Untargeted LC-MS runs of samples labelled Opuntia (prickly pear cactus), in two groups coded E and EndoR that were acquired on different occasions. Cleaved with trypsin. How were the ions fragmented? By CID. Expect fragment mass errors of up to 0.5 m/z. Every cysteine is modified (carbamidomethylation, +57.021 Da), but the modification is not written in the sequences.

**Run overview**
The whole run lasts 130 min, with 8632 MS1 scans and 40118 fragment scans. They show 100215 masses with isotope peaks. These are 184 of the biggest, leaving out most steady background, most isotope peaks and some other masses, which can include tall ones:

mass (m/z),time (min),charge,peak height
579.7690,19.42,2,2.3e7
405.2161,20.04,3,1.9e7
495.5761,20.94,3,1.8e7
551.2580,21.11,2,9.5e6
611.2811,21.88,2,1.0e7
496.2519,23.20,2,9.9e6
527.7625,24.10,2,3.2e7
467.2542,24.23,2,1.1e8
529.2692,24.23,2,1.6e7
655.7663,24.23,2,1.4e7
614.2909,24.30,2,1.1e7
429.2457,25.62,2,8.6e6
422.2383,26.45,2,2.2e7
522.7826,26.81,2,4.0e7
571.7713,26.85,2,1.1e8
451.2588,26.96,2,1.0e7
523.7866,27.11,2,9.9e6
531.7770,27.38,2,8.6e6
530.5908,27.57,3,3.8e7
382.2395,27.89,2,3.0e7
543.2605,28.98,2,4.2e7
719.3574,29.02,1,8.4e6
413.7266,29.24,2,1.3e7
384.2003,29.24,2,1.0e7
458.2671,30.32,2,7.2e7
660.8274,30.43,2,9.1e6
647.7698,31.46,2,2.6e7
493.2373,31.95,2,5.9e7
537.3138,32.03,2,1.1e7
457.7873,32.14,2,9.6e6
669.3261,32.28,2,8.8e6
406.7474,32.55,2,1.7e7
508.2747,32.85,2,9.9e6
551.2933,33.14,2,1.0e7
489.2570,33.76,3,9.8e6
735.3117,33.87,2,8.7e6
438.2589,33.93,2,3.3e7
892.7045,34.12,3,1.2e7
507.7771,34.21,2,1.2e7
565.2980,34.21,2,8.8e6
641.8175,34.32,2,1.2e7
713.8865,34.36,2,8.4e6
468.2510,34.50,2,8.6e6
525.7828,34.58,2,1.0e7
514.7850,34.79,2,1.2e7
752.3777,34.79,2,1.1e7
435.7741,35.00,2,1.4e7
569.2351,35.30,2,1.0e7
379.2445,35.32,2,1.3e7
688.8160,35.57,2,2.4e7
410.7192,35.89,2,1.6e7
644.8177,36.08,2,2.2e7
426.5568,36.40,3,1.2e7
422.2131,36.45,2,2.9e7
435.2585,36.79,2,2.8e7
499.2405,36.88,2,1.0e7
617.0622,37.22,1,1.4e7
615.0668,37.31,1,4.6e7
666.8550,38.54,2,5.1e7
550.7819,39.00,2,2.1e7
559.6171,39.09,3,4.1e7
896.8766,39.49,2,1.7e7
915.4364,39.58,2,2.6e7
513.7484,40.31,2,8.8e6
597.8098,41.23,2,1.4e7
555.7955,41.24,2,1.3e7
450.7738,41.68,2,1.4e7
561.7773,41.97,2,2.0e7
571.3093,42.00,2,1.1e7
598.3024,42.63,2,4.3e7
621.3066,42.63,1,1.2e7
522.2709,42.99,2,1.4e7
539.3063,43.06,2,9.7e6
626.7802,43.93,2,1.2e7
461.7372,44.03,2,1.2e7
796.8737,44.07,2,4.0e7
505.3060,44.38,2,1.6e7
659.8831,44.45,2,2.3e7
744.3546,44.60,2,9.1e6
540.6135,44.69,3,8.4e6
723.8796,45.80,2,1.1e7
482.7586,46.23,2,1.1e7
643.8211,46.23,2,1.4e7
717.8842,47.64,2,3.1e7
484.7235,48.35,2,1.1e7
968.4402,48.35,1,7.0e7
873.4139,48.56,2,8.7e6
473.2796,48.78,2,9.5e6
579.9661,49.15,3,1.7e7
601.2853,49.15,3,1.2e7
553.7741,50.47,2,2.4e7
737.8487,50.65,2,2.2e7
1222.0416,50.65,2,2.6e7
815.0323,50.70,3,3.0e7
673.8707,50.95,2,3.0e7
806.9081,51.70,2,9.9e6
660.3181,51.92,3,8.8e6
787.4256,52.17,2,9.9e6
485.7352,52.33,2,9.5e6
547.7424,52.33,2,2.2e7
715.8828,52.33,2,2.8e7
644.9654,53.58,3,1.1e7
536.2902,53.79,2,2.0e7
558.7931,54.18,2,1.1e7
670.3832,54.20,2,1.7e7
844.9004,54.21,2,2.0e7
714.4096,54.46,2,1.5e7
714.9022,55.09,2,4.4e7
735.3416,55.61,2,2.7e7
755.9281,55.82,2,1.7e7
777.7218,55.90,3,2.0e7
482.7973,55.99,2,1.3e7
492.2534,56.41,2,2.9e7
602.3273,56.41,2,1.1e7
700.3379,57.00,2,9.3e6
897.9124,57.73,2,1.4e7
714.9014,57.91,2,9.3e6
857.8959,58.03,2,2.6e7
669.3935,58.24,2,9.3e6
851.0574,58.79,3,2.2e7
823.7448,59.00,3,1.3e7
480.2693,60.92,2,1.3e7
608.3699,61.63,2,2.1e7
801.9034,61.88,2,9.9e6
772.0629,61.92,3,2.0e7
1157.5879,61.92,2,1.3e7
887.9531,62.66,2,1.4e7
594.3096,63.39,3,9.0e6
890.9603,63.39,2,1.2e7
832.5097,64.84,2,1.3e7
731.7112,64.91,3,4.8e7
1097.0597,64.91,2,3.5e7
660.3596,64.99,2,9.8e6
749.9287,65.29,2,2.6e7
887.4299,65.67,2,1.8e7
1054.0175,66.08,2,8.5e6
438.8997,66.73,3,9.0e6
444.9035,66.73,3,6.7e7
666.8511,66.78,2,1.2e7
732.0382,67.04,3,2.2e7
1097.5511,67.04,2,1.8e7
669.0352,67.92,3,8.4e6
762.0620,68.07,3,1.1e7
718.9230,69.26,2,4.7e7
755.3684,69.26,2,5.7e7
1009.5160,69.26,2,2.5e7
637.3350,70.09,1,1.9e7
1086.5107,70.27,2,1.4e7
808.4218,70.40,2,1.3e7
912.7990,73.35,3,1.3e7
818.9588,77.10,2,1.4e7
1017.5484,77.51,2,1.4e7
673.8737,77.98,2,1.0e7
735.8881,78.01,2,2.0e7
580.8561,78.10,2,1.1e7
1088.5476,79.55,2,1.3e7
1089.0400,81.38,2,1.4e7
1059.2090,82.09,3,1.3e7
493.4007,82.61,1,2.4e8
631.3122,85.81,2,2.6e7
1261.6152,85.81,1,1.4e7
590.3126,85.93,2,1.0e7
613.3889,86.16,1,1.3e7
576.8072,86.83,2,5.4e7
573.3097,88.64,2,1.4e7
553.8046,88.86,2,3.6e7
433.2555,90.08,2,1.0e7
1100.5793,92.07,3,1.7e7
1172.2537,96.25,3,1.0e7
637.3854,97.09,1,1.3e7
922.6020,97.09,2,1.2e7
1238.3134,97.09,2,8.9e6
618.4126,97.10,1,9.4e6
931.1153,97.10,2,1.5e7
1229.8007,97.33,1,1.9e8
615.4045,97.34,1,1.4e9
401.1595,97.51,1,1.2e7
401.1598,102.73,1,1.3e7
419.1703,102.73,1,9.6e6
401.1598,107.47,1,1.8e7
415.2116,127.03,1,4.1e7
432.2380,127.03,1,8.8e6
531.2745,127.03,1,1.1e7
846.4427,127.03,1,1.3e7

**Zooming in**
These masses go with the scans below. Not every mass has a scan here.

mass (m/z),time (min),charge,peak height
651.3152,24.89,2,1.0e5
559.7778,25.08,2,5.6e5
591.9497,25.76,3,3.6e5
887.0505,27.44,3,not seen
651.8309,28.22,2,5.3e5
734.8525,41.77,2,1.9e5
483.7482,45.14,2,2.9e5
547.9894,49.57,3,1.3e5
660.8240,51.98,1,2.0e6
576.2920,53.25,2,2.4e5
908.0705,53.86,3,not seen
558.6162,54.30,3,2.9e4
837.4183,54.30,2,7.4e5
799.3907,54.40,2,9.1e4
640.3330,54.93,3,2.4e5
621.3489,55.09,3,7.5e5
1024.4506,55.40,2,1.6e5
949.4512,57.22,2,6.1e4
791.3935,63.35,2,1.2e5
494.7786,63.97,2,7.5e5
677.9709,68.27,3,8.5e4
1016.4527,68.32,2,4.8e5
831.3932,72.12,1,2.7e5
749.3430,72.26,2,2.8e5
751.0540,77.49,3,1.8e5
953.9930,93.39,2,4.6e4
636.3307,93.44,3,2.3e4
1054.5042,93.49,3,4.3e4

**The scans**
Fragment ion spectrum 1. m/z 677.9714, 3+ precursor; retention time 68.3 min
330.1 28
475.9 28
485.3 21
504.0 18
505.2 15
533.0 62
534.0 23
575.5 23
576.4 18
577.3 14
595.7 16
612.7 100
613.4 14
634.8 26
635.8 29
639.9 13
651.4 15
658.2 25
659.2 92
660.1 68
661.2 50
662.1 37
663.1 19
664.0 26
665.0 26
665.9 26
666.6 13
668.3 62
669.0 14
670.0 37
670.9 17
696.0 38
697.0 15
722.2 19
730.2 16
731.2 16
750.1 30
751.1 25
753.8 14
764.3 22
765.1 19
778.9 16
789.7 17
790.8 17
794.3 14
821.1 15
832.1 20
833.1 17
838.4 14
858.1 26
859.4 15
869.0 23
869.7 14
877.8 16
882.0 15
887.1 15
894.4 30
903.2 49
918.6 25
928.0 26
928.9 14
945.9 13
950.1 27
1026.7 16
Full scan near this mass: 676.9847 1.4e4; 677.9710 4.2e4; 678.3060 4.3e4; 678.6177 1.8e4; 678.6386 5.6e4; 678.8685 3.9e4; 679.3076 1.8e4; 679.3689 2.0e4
Interpretation: NLYIMEDALSGEYGEDGR, probability 99%
Annotation:
- 475.9: y4+
- 485.3: y9++
- 504.0: b4+
- 533.0: y5+
- 534.0: y5+ isotope
- 575.5: b10++
- 634.8: y12++
- 696.0: y6+
- 697.0: y6+ isotope
- 750.1: b13++
- 764.3: b6+
- 778.9: b14++
- 821.1: y15++
- 882.0: y8+
- 903.2: y16++
- 950.1: b8+

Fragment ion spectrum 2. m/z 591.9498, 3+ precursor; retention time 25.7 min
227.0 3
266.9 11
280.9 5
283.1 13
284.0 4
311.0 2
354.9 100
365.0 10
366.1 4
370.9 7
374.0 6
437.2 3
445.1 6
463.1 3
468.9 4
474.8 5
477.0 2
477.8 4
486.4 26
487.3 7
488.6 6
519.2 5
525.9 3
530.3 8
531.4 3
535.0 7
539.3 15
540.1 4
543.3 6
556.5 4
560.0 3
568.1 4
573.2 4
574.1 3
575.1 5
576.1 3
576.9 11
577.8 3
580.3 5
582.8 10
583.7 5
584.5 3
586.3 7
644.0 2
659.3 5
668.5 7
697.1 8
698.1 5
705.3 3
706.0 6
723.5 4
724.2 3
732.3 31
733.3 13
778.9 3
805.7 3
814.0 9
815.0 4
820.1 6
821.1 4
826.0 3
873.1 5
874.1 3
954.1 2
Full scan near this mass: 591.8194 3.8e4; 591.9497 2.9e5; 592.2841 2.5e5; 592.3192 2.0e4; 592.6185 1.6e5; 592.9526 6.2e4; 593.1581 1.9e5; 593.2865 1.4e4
Interpretation: FYKEEEKNEPDFAK, probability 55% or FYKEEEKNDPEFAK, probability 40%
The evidence is split between these peptides.
Annotation under the best match:
- 283.1: a2+
- 311.0: b2+
- 365.0: y3+
- 366.1: y3+ isotope
- 463.1: y4-NH3+
- 530.3: y9-H2O++
- 539.3: y9++
- 568.1: b4+
- 576.9: y5+
- 577.8: y5+ isotope
- 697.1: b5+
- 698.1: b5+ isotope
- 732.3: y12++
- 814.0: b13++ or y13++
- 820.1: y7+
- 821.1: y7+ isotope

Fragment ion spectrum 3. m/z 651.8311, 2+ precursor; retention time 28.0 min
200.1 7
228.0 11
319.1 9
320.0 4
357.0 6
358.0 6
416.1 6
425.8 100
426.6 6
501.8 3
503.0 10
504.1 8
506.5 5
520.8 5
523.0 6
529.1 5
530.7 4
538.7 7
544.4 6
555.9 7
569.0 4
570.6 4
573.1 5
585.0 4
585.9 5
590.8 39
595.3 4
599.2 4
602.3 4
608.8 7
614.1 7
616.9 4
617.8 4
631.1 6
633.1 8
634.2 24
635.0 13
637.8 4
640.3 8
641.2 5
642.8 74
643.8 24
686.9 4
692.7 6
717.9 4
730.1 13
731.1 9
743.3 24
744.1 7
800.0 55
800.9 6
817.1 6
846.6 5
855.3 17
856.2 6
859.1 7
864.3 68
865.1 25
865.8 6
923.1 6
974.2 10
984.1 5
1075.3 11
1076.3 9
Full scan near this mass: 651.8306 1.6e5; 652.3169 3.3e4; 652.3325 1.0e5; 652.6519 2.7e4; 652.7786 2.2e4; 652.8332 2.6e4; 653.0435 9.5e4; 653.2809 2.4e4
Interpretation: LNTDESPNIATK, probability 99%
Annotation:
- 200.1: a2+
- 228.0: b2+
- 319.1: y3+
- 416.1: a4+
- 425.8: b4-H2O+
- 555.9: b5-NH3+
- 573.1: b5+
- 642.8: precursor-H2O++
- 730.1: y7+
- 974.2: y9+
- 1075.3: y10+
- 1076.3: y10+ isotope

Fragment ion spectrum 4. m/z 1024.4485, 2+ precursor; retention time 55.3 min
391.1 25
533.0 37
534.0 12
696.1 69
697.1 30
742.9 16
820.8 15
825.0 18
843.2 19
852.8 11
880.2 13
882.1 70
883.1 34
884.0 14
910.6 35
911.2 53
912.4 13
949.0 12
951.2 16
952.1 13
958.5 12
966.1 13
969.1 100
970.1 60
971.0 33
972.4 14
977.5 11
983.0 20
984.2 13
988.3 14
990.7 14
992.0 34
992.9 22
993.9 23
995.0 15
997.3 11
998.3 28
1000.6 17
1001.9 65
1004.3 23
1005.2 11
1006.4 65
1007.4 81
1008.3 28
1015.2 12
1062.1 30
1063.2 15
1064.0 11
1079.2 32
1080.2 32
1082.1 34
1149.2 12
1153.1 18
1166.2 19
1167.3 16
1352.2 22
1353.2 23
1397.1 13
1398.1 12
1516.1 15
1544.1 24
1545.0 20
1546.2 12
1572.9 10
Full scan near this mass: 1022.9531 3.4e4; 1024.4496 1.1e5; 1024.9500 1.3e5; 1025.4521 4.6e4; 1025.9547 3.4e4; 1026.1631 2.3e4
Against scan 1, this peptide measures about 15.99 Da heavier. Shared peaks include that scan's y5+, y6+ and y8+. Moved by the same mass, divided by the ion's charge: scan 1's b8+ to 966.1, y16++ to 911.2.
Interpretation: NLYIM[Oxidation]EDALSGEYGEDGR, probability 99%
Annotation:
- 391.1: b3+
- 533.0: y5+
- 534.0: y5+ isotope
- 696.1: y6+
- 697.1: y6+ isotope
- 825.0: y7+
- 882.1: y8+
- 883.1: y8+ isotope
- 911.2: y16++
- 951.2: y9-H2O+
- 966.1: b8+
- 969.1: y9+
- 970.1: y9+ isotope
- 1015.2: precursor-H2O++
- 1079.2: b9+
- 1082.1: y10+
- 1149.2: b10-NH3+
- 1166.2: b10+
- 1167.3: b10+ isotope

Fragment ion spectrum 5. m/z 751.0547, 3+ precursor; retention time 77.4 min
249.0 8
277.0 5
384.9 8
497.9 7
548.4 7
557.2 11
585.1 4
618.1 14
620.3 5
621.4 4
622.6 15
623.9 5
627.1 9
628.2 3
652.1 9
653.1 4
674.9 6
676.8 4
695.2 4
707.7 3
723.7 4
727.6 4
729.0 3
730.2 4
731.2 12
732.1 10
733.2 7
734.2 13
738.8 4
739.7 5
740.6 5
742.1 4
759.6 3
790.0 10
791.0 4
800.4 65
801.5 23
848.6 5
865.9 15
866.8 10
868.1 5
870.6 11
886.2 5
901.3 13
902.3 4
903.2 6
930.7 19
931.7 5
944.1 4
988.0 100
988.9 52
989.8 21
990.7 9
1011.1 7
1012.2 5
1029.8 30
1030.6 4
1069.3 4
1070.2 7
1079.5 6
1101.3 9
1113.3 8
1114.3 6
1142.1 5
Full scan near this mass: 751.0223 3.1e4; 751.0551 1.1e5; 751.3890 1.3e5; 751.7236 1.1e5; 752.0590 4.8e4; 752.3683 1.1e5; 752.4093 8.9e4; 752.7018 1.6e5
Interpretation: LYDEMPLFFPQKDPLEIR, probability 98%
Annotation:
- 249.0: a2+
- 277.0: b2+
- 548.4: y9++
- 618.1: b10-H2O++
- 627.1: y5+ or b10++
- 652.1: b5+
- 653.1: b5+ isotope
- 695.2: y11++
- 731.2: b6-H2O+
- 800.4: y13++
- 865.9: y14++
- 930.7: y15++
- 988.0: y16++
- 1029.8: b17-H2O++

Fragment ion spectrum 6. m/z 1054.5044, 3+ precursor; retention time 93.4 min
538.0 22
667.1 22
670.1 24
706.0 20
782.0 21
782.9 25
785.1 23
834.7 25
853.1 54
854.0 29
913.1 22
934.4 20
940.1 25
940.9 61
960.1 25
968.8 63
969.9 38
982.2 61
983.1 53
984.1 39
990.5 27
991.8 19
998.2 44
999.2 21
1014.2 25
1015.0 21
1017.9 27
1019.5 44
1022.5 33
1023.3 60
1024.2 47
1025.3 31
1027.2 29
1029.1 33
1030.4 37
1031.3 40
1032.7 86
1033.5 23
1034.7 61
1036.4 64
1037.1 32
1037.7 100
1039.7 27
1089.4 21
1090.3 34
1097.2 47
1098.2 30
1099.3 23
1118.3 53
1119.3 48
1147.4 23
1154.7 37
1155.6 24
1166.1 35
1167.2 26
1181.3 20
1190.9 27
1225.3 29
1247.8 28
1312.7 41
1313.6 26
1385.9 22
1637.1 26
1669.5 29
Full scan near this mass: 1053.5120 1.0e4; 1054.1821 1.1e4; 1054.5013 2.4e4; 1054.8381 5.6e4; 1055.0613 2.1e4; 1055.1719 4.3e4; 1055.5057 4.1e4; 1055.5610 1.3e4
Interpretation: KIEDAIDQAIQWLDNNQLAEADEFEDK, probability 99%
Annotation:
- 538.0: y4+
- 667.1: y5+
- 670.1: b6+
- 706.0: b12++
- 782.0: y6+
- 785.1: b7+
- 853.1: y7+
- 854.0: y7+ isotope
- 913.1: b8+
- 934.4: b16++
- 968.8: y16++
- 982.2: y8+
- 998.2: b17++
- 1032.7: y17++
- 1089.4: y18++
- 1090.3: b19++
- 1097.2: b10+
- 1098.2: b10+ isotope
- 1154.7: b20++
- 1166.1: y10+
- 1167.2: y10+ isotope
- 1181.3: b21-H2O++
- 1190.9: b21++
- 1225.3: b11+
- 1247.8: b22++
- 1312.7: b23++
- 1385.9: b24++

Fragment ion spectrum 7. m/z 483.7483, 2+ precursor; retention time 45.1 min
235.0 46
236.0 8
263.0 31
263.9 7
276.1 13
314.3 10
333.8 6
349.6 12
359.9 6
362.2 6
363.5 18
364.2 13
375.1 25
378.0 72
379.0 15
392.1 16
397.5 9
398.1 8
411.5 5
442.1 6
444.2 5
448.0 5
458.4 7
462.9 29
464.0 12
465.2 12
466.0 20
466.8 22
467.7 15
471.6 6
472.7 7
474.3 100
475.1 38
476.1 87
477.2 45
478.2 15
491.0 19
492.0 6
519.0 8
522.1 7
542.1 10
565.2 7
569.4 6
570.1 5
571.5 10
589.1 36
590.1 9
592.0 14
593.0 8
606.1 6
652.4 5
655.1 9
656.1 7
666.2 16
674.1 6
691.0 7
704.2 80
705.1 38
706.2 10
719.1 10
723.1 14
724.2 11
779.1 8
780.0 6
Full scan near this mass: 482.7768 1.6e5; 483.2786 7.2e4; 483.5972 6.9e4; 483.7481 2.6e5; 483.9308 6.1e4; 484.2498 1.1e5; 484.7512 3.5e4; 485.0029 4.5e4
Interpretation: DFDITVTR, probability 95%
Annotation:
- 235.0: a2+
- 263.0: b2+
- 276.1: y2+
- 359.9: b3-H2O+
- 375.1: y3+
- 378.0: b3+
- 379.0: b3+ isotope
- 474.3: precursor-H2O++
- 476.1: y4+
- 491.0: b4+
- 492.0: b4+ isotope
- 589.1: y5+
- 590.1: y5+ isotope
- 592.0: b5+
- 691.0: b6+
- 704.2: y6+
- 705.1: y6+ isotope

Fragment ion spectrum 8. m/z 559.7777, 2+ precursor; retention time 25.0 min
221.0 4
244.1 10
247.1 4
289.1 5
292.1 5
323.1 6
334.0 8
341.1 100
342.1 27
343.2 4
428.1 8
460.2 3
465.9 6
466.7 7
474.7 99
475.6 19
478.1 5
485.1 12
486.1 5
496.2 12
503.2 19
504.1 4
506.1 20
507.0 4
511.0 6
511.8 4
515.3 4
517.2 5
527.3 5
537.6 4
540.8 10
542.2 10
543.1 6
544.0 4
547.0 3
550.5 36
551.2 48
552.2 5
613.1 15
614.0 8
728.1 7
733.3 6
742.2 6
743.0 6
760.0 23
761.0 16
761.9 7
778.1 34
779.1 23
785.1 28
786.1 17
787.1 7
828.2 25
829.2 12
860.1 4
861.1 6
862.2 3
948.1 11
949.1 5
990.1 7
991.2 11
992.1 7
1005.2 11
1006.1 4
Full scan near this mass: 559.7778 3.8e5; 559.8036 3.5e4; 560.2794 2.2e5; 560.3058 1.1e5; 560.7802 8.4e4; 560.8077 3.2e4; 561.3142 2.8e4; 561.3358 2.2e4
Interpretation: LGYGDQGSPPK, probability 99%
Annotation:
- 244.1: y2+
- 323.1: y3-H2O+
- 334.0: b3+
- 341.1: y3+
- 428.1: y4+
- 474.7: y9++
- 478.1: a5+
- 485.1: y5+
- 486.1: y5+ isotope
- 503.2: y10++
- 506.1: b5+
- 507.0: b5+ isotope
- 550.5: precursor-H2O++
- 613.1: y6+
- 728.1: y7+
- 760.0: b8-H2O+
- 778.1: b8+
- 785.1: y8+
- 786.1: y8+ isotope
- 948.1: y9+
- 949.1: y9+ isotope
- 1005.2: y10+
- 1006.1: y10+ isotope

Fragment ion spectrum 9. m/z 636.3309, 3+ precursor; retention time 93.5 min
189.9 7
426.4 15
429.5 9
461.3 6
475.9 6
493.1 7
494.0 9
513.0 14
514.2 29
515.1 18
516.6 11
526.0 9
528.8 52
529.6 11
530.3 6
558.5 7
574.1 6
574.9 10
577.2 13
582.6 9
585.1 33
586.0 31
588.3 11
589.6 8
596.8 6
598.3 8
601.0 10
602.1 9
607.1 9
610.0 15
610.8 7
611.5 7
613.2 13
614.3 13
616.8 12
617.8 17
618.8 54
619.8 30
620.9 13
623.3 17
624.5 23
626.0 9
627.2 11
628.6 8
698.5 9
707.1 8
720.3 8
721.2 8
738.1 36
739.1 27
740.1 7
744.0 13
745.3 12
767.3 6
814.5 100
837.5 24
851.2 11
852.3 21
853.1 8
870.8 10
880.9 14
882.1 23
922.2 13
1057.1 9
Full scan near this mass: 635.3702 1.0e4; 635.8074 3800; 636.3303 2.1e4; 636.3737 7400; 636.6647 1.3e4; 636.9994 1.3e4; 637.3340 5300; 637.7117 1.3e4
Interpretation: AGLDNSSVLQAIDEFISK, probability 90%
Annotation:
- 429.5: b9++
- 493.1: b10++
- 494.0: y4+
- 526.0: y9++
- 528.8: b11++
- 582.6: y10++
- 585.1: b12++
- 623.3: y5+ or y11-NH3++
- 707.1: b14++
- 720.3: y6-H2O+
- 721.2: y6-NH3+
- 738.1: y6+
- 744.0: b8+
- 837.5: b16++
- 851.2: y7+
- 880.9: b17++ or y16-H2O++
- 922.2: y8+

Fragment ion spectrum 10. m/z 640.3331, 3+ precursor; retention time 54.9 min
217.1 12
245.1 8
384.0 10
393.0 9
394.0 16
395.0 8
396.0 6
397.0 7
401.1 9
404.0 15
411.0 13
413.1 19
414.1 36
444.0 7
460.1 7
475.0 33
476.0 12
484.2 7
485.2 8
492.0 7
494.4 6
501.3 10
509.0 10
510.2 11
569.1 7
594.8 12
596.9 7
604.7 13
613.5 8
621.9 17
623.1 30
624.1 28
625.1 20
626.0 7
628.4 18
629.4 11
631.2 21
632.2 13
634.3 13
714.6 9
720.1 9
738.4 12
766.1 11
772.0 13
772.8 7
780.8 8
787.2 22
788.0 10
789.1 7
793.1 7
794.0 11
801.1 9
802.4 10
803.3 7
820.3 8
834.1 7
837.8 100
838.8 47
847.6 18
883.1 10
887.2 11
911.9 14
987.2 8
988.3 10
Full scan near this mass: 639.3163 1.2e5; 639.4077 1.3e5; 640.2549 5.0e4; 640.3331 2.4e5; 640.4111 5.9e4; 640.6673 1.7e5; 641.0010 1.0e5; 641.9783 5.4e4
Interpretation: PFAQCQSLSIYHQLVK, probability 99%
Annotation:
- 217.1: a2+
- 245.1: b2+
- 394.0: y6++
- 444.0: b4+
- 485.2: y8-H2O++
- 494.4: y8++
- 501.3: b9-H2O++
- 510.2: b9++
- 634.3: precursor-H2O+++
- 738.4: y12++
- 780.8: b13++
- 787.2: y6+
- 788.0: y6+ isotope
- 801.1: b7-H2O+
- 802.4: y13++
- 837.8: y14++
- 887.2: b15++
- 987.2: y8+

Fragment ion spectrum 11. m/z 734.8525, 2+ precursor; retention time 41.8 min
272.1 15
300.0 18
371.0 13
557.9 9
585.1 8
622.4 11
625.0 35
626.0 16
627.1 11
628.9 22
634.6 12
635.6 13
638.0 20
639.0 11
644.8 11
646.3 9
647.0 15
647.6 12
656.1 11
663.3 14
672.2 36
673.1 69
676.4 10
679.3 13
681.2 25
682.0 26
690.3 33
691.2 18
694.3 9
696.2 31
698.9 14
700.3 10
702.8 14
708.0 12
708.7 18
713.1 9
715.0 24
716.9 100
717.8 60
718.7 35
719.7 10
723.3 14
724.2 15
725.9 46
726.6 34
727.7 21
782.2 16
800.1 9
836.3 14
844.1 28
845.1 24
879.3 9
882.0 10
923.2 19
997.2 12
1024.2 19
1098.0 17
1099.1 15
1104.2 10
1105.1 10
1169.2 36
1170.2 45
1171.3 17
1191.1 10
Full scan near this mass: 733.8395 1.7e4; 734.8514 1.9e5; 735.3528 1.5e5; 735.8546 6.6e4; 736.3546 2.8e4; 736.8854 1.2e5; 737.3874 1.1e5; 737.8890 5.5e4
Interpretation: WLATDKEPYSTSA, probability 99%
Annotation:
- 300.0: b2+
- 371.0: b3+
- 585.1: y11++
- 625.0: y6+
- 626.0: y6+ isotope
- 690.3: b12++
- 715.0: b6+
- 725.9: precursor-H2O++
- 726.6: precursor-NH3++
- 844.1: b7+
- 882.0: y8+
- 923.2: b8-H2O+
- 997.2: y9+
- 1104.2: b9+
- 1169.2: y11+

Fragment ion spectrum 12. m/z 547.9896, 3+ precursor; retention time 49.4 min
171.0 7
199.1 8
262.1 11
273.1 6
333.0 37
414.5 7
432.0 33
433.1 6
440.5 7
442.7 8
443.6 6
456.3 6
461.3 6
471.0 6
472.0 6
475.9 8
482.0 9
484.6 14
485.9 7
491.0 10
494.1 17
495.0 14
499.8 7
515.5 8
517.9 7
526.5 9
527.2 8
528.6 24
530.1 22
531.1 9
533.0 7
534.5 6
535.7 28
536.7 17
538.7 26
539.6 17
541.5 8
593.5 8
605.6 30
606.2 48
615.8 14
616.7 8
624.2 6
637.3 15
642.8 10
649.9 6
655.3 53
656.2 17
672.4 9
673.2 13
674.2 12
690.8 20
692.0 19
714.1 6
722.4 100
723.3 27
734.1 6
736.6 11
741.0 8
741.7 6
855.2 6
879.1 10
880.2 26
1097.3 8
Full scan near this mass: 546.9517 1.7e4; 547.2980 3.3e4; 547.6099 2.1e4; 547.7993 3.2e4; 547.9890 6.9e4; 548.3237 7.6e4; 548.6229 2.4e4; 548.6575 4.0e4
Interpretation: VVVASVGDKLEIVASR, probability 99%
Annotation:
- 171.0: a2+
- 199.1: b2+
- 262.1: y2+
- 273.1: y5++
- 333.0: y3+
- 432.0: y4+
- 433.1: y4+ isotope
- 456.3: b5+
- 482.0: y14+++
- 484.6: b10++
- 606.2: b12++
- 637.3: y12++
- 655.3: b13++
- 673.2: y13++
- 690.8: b14++
- 722.4: y14++
- 734.1: b15++
- 855.2: b9+
- 1097.3: b11+

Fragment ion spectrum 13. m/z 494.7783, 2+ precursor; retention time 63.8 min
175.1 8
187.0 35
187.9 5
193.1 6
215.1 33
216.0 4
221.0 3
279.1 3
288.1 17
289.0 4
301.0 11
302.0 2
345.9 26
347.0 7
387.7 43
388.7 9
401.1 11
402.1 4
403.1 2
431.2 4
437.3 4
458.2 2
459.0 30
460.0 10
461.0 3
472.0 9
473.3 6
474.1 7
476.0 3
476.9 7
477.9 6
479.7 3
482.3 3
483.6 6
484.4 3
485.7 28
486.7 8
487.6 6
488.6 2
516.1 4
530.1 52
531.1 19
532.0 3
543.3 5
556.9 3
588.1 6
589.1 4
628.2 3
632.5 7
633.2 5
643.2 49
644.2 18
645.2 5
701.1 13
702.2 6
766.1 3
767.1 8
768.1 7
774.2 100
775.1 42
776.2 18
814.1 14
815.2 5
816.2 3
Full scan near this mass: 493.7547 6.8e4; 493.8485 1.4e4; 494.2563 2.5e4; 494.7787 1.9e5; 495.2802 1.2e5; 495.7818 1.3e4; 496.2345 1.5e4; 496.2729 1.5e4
Interpretation: DVMIELLR, probability 99%
Annotation:
- 175.1: y1+
- 187.0: a2+
- 215.1: b2+
- 288.1: y2+
- 345.9: b3+
- 387.7: y6++
- 401.1: y3+
- 402.1: y3+ isotope
- 459.0: b4+
- 460.0: b4+ isotope
- 485.7: precursor-H2O++
- 530.1: y4+
- 531.1: y4+ isotope
- 588.1: b5+
- 643.2: y5+
- 644.2: y5+ isotope
- 701.1: b6+
- 702.2: b6+ isotope
- 774.2: y6+
- 775.1: y6+ isotope
- 814.1: b7+
- 815.2: b7+ isotope

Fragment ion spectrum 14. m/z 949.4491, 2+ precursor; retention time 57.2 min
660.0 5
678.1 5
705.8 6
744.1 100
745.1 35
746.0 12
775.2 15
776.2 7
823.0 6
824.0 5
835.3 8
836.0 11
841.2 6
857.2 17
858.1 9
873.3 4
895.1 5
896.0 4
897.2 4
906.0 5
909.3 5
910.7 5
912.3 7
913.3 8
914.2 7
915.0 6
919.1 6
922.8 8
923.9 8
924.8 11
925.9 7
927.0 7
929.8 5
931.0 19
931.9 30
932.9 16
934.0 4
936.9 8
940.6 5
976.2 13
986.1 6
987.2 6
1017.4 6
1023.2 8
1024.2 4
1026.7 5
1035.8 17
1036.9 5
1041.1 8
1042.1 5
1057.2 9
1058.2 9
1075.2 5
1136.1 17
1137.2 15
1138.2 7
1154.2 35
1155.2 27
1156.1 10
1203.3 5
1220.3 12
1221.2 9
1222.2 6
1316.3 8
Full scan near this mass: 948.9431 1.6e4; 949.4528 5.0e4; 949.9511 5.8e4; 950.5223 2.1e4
Interpretation: GGTFTDVYAEIPGQTEGR, probability 90%
Annotation:
- 660.0: b7-H2O+
- 678.1: b7+
- 744.1: y7+
- 745.1: y7+ isotope
- 823.0: b8-H2O+
- 841.2: b8+
- 857.2: y8+
- 858.1: y8+ isotope
- 1023.2: b10-H2O+
- 1024.2: b10-H2O+ isotope
- 1041.1: b10+
- 1042.1: b10+ isotope
- 1057.2: y10+
- 1154.2: b11+
- 1155.2: b11+ isotope
- 1203.3: y11-NH3+
- 1220.3: y11+
- 1221.2: y11+ isotope

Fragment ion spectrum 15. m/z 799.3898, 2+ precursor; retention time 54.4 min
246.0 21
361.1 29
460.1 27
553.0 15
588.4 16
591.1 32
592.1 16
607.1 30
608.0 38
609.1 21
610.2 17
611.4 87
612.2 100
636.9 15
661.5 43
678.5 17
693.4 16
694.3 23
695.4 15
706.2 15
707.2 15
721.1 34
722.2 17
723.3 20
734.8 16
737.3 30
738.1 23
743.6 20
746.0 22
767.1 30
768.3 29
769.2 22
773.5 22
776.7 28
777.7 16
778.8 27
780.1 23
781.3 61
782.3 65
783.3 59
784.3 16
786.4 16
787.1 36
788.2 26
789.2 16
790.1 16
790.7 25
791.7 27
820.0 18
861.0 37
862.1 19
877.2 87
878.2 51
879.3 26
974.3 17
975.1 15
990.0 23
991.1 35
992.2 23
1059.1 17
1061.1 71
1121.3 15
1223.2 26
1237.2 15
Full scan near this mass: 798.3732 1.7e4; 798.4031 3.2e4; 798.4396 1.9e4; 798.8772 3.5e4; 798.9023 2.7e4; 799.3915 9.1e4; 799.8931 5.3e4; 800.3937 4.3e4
Interpretation: IYAEMIGNVM[Oxidation]VDAR, probability 95%
Annotation:
- 246.0: y2+
- 361.1: y3+
- 460.1: y4+
- 607.1: y5+
- 608.0: b5+
- 661.5: y12++
- 706.2: y6+
- 721.1: b6+
- 722.2: b6+ isotope
- 820.0: y7+
- 877.2: y8+
- 878.2: y8+ isotope
- 974.3: b9-NH3+
- 1121.3: y10+ or b10-NH3+

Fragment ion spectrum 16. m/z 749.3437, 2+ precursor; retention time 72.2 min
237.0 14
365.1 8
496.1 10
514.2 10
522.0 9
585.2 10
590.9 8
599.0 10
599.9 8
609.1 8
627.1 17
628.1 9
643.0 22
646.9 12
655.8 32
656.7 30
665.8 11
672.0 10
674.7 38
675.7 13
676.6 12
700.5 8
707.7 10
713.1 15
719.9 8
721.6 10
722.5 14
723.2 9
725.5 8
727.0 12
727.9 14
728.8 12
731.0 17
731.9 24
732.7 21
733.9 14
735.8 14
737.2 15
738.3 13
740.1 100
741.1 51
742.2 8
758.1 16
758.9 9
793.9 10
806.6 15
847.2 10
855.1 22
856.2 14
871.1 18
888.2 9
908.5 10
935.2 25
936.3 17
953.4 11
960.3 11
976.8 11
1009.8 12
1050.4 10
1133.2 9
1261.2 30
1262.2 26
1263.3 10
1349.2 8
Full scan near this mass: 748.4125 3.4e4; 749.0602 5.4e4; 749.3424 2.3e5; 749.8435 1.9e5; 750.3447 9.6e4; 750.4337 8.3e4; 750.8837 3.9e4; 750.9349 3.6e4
Interpretation: VIEGDLLDDYQSM, probability 99%
Annotation:
- 237.0: y2+
- 365.1: y3+
- 496.1: b5-H2O+
- 514.2: b5+
- 609.1: b6-H2O+
- 627.1: b6+
- 628.1: b6+ isotope
- 643.0: y5+
- 758.1: y6+
- 758.9: y6+ isotope
- 855.1: b8+
- 856.2: b8+ isotope
- 871.1: y7+
- 1133.2: b10+
- 1261.2: b11+
- 1262.2: b11+ isotope

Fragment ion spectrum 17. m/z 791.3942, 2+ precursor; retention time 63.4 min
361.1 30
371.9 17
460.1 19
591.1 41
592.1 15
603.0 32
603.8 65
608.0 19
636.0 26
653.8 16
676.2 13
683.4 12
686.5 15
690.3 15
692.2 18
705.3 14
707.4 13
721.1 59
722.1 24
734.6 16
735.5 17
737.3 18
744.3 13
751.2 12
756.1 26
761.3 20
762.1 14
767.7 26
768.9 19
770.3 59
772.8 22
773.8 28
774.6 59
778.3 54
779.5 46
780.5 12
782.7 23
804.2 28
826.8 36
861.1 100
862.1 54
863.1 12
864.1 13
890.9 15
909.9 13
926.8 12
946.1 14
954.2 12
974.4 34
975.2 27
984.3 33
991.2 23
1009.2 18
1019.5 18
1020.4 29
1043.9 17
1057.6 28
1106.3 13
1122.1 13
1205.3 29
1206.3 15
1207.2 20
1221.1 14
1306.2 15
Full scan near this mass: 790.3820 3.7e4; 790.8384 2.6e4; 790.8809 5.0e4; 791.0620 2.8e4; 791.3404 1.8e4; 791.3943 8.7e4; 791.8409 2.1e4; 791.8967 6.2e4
Against scan 15, the neutral mass is about 15.99 Da lighter. The peaks in common include that scan's b5+, b6+, y3+ and y4+. Moved by the same mass: scan 15's y5+ to 591.1, y6+ to 690.3, y7+ to 804.2, y8+ to 861.1.
Interpretation: IYAEMIGNVMVDAR, probability 99%
Annotation:
- 361.1: y3+
- 460.1: y4+
- 591.1: y5+
- 592.1: y5+ isotope
- 608.0: b5+
- 690.3: y6+
- 721.1: b6+
- 722.1: b6+ isotope
- 778.3: b7+
- 804.2: y7+
- 861.1: y8+
- 862.1: y8+ isotope
- 974.4: y9+
- 975.2: y9+ isotope
- 991.2: b9+

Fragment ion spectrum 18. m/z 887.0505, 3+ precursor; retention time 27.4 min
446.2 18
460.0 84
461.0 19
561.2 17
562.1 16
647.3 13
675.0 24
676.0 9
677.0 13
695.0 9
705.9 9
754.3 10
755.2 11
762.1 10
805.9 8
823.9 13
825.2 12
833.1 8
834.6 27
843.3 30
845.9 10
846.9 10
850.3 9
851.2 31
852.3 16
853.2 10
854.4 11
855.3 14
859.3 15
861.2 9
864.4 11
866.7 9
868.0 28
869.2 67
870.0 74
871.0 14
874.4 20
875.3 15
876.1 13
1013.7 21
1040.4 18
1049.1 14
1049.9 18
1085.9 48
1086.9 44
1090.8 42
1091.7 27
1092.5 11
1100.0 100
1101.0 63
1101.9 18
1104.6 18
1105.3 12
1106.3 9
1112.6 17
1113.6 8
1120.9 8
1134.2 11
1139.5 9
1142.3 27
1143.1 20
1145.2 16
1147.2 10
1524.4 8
Interpretation: M[Oxidation]VDAEGSSNASGESSVGTSQEATPSEK at M+1, probability 65% or another sequence or form, probability 35%
Annotation:
- 460.0: y4+
- 461.0: y4+ isotope
- 561.2: y5+
- 1049.1: y22++
- 1090.8: b23-H2O++
- 1100.0: b23++
- 1524.4: b16+

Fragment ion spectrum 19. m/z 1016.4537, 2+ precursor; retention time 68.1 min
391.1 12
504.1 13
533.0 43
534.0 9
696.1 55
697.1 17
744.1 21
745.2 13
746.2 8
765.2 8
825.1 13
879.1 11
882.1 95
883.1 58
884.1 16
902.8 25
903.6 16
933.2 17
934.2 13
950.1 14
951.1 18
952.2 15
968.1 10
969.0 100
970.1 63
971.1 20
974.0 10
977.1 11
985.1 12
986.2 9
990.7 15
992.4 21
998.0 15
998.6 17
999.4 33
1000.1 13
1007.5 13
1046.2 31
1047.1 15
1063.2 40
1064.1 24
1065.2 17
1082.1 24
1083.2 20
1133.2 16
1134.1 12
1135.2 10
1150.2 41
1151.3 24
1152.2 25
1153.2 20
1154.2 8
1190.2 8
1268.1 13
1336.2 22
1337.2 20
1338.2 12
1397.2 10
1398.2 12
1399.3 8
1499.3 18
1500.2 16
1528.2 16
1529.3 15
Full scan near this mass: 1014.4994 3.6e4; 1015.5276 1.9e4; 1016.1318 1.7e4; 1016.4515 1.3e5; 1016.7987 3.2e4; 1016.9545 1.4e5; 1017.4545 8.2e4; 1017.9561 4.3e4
The same neutral mass as scan 1, at another charge and at about the same time. Recurring here: scan 1's b4+, b8+, y5+, y6+, y8+ and y16++.
Interpretation: NLYIMEDALSGEYGEDGR, probability 99%
Annotation:
- 504.1: b4+
- 533.0: y5+
- 534.0: y5+ isotope
- 696.1: y6+
- 697.1: y6+ isotope
- 825.1: y7+
- 879.1: b7+
- 882.1: y8+
- 883.1: y8+ isotope
- 902.8: y16++
- 950.1: b8+
- 951.1: y9-H2O+
- 969.0: y9+
- 970.1: y9+ isotope
- 1063.2: b9+
- 1082.1: y10+
- 1083.2: y10+ isotope
- 1133.2: b10-NH3+
- 1134.1: b10-NH3+ isotope
- 1150.2: b10+
- 1151.3: b10+ isotope
- 1153.2: y11+
- 1154.2: y11+ isotope
- 1190.2: b11-NH3+
- 1268.1: y12+
- 1336.2: b12+
- 1337.2: b12+ isotope
- 1397.2: y13+
- 1499.3: b13+
- 1500.2: b13+ isotope
- 1528.2: y14+
- 1529.3: y14+ isotope

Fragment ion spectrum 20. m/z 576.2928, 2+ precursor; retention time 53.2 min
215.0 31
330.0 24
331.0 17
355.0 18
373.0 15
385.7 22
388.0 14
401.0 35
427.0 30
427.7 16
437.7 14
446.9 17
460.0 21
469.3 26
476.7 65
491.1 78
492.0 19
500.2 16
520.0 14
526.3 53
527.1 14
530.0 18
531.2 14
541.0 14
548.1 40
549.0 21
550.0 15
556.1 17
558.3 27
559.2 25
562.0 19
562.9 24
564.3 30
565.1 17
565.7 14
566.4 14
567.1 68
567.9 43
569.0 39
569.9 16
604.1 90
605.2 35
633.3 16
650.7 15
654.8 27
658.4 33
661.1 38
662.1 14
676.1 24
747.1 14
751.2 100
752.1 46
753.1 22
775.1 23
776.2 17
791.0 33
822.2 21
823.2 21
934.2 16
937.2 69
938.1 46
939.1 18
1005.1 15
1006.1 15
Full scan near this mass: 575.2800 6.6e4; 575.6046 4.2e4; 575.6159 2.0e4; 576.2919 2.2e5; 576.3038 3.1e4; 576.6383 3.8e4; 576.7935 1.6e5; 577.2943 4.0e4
Interpretation: VDDAFLCIAK, probability 99%
Annotation:
- 215.0: b2+
- 330.0: b3+
- 331.0: y3+
- 373.0: a4+
- 401.0: b4+
- 491.1: y4+
- 492.0: y4+ isotope
- 520.0: a5+
- 530.0: b5-H2O+
- 548.1: b5+
- 567.1: precursor-H2O++
- 604.1: y5+
- 605.2: y5+ isotope
- 661.1: b6+
- 662.1: b6+ isotope
- 751.2: y6+
- 752.1: y6+ isotope
- 822.2: y7+
- 934.2: b8+
- 937.2: y8+
- 938.1: y8+ isotope

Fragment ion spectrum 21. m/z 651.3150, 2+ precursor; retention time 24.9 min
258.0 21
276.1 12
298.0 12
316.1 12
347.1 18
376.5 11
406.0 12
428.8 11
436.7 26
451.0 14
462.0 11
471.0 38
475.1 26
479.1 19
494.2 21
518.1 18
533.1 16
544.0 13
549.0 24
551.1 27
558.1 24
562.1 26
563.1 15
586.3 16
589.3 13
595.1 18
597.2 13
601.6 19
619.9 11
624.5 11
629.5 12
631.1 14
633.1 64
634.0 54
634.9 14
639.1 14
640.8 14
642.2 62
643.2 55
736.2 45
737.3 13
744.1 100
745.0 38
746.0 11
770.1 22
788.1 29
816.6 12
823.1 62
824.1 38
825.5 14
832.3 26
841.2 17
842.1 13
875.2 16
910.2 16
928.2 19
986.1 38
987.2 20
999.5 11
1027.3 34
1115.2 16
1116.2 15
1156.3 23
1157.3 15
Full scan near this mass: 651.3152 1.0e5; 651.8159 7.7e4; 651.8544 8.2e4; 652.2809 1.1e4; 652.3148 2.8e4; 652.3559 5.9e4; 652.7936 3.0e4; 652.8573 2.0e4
Interpretation: VSEYSSSSGASLK, probability 99%
Annotation:
- 298.0: b3-H2O+
- 316.1: b3+ or y7-H2O++
- 347.1: y3+
- 451.0: a4+
- 475.1: y5+
- 479.1: b4+
- 558.1: y11++
- 562.1: y6+
- 601.6: y12++
- 631.1: y7-H2O+
- 642.2: precursor-H2O++
- 736.2: y8+
- 737.3: y8+ isotope
- 823.1: y9+
- 824.1: y9+ isotope
- 986.1: y10+
- 987.2: y10+ isotope

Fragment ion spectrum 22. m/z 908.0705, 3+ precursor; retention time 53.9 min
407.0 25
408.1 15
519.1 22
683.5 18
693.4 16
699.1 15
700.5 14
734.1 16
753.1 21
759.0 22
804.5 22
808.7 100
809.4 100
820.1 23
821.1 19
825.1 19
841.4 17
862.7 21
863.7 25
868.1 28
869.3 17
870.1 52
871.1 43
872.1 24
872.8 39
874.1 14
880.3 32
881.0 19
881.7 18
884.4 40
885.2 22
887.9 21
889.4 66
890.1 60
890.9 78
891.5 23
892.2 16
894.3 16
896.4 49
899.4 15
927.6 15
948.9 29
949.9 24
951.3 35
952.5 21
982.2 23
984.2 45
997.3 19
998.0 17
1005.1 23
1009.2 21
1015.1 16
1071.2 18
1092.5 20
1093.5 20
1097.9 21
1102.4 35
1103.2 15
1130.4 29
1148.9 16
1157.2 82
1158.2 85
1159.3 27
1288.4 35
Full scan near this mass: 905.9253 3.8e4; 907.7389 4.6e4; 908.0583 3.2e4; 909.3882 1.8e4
Interpretation: VENHIVGAPCGVMDQMASACGEPYK at M+2, probability 35% or another sequence or form, probability 65%
Annotation:
- 804.5: b15++
- 870.1: b16++
- 896.4: b17-H2O++
- 899.4: b9-H2O+
- 948.9: b18++
- 951.3: y17++
- 1015.1: y19++

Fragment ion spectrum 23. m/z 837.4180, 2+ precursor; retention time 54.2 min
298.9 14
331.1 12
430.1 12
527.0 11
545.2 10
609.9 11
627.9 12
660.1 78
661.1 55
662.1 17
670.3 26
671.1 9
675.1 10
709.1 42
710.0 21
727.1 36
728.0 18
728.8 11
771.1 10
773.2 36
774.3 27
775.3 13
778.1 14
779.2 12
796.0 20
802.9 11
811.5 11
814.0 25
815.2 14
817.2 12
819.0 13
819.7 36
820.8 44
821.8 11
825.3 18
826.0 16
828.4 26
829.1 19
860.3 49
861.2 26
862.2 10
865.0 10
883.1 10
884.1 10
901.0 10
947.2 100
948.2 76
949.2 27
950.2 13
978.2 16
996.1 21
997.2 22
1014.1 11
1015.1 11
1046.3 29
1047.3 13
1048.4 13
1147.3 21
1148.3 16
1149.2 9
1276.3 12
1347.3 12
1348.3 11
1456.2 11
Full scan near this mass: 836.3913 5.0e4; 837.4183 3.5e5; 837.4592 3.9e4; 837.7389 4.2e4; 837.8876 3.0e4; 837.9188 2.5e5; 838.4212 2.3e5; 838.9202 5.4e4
Interpretation: YYAETVSSLN[Deamidated]DVLAK, probability 98%
Annotation:
- 298.9: a2+
- 331.1: y3+
- 430.1: y4+
- 527.0: b4+
- 545.2: y5+
- 609.9: b5-H2O+
- 627.9: b5+
- 660.1: y6+
- 709.1: b6-H2O+
- 710.0: b6-H2O+ isotope
- 727.1: b6+
- 728.0: b6+ isotope
- 773.2: y7+
- 796.0: b7-H2O+
- 814.0: b7+
- 815.2: b7+ isotope
- 828.4: precursor-H2O++
- 860.3: y8+
- 861.2: y8+ isotope
- 883.1: b8-H2O+
- 947.2: y9+
- 948.2: y9+ isotope
- 1014.1: b9+
- 1046.3: y10+
- 1047.3: y10+ isotope
- 1147.3: y11+
- 1148.3: y11+ isotope
- 1276.3: y12+

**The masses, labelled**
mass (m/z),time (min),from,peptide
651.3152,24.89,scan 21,VSEYSSSSGASLK
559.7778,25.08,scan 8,LGYGDQGSPPK
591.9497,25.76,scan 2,FYKEEEKNEPDFAK (uncertain)
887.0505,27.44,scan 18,M[Oxidation]VDAEGSSNASGESSVGTSQEATPSEK at M+1 (uncertain)
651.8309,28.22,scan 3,LNTDESPNIATK
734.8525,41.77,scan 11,WLATDKEPYSTSA
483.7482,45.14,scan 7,DFDITVTR
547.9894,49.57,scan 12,VVVASVGDKLEIVASR
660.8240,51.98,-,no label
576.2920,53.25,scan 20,VDDAFLCIAK
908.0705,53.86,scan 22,VENHIVGAPCGVMDQMASACGEPYK at M+2 (only a guess)
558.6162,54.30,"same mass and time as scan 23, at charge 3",YYAETVSSLN[Deamidated]DVLAK
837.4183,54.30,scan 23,YYAETVSSLN[Deamidated]DVLAK
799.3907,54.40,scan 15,IYAEMIGNVM[Oxidation]VDAR
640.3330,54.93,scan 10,PFAQCQSLSIYHQLVK
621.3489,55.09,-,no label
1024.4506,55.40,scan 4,NLYIM[Oxidation]EDALSGEYGEDGR
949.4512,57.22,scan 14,GGTFTDVYAEIPGQTEGR
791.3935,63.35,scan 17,IYAEMIGNVMVDAR
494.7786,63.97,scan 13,DVMIELLR
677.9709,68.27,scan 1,NLYIMEDALSGEYGEDGR
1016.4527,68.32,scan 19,NLYIMEDALSGEYGEDGR
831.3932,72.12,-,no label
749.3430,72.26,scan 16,VIEGDLLDDYQSM
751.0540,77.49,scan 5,LYDEMPLFFPQKDPLEIR
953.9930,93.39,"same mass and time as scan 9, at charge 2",AGLDNSSVLQAIDEFISK
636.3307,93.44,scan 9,AGLDNSSVLQAIDEFISK
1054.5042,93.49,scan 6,KIEDAIDQAIQWLDNNQLAEADEFEDK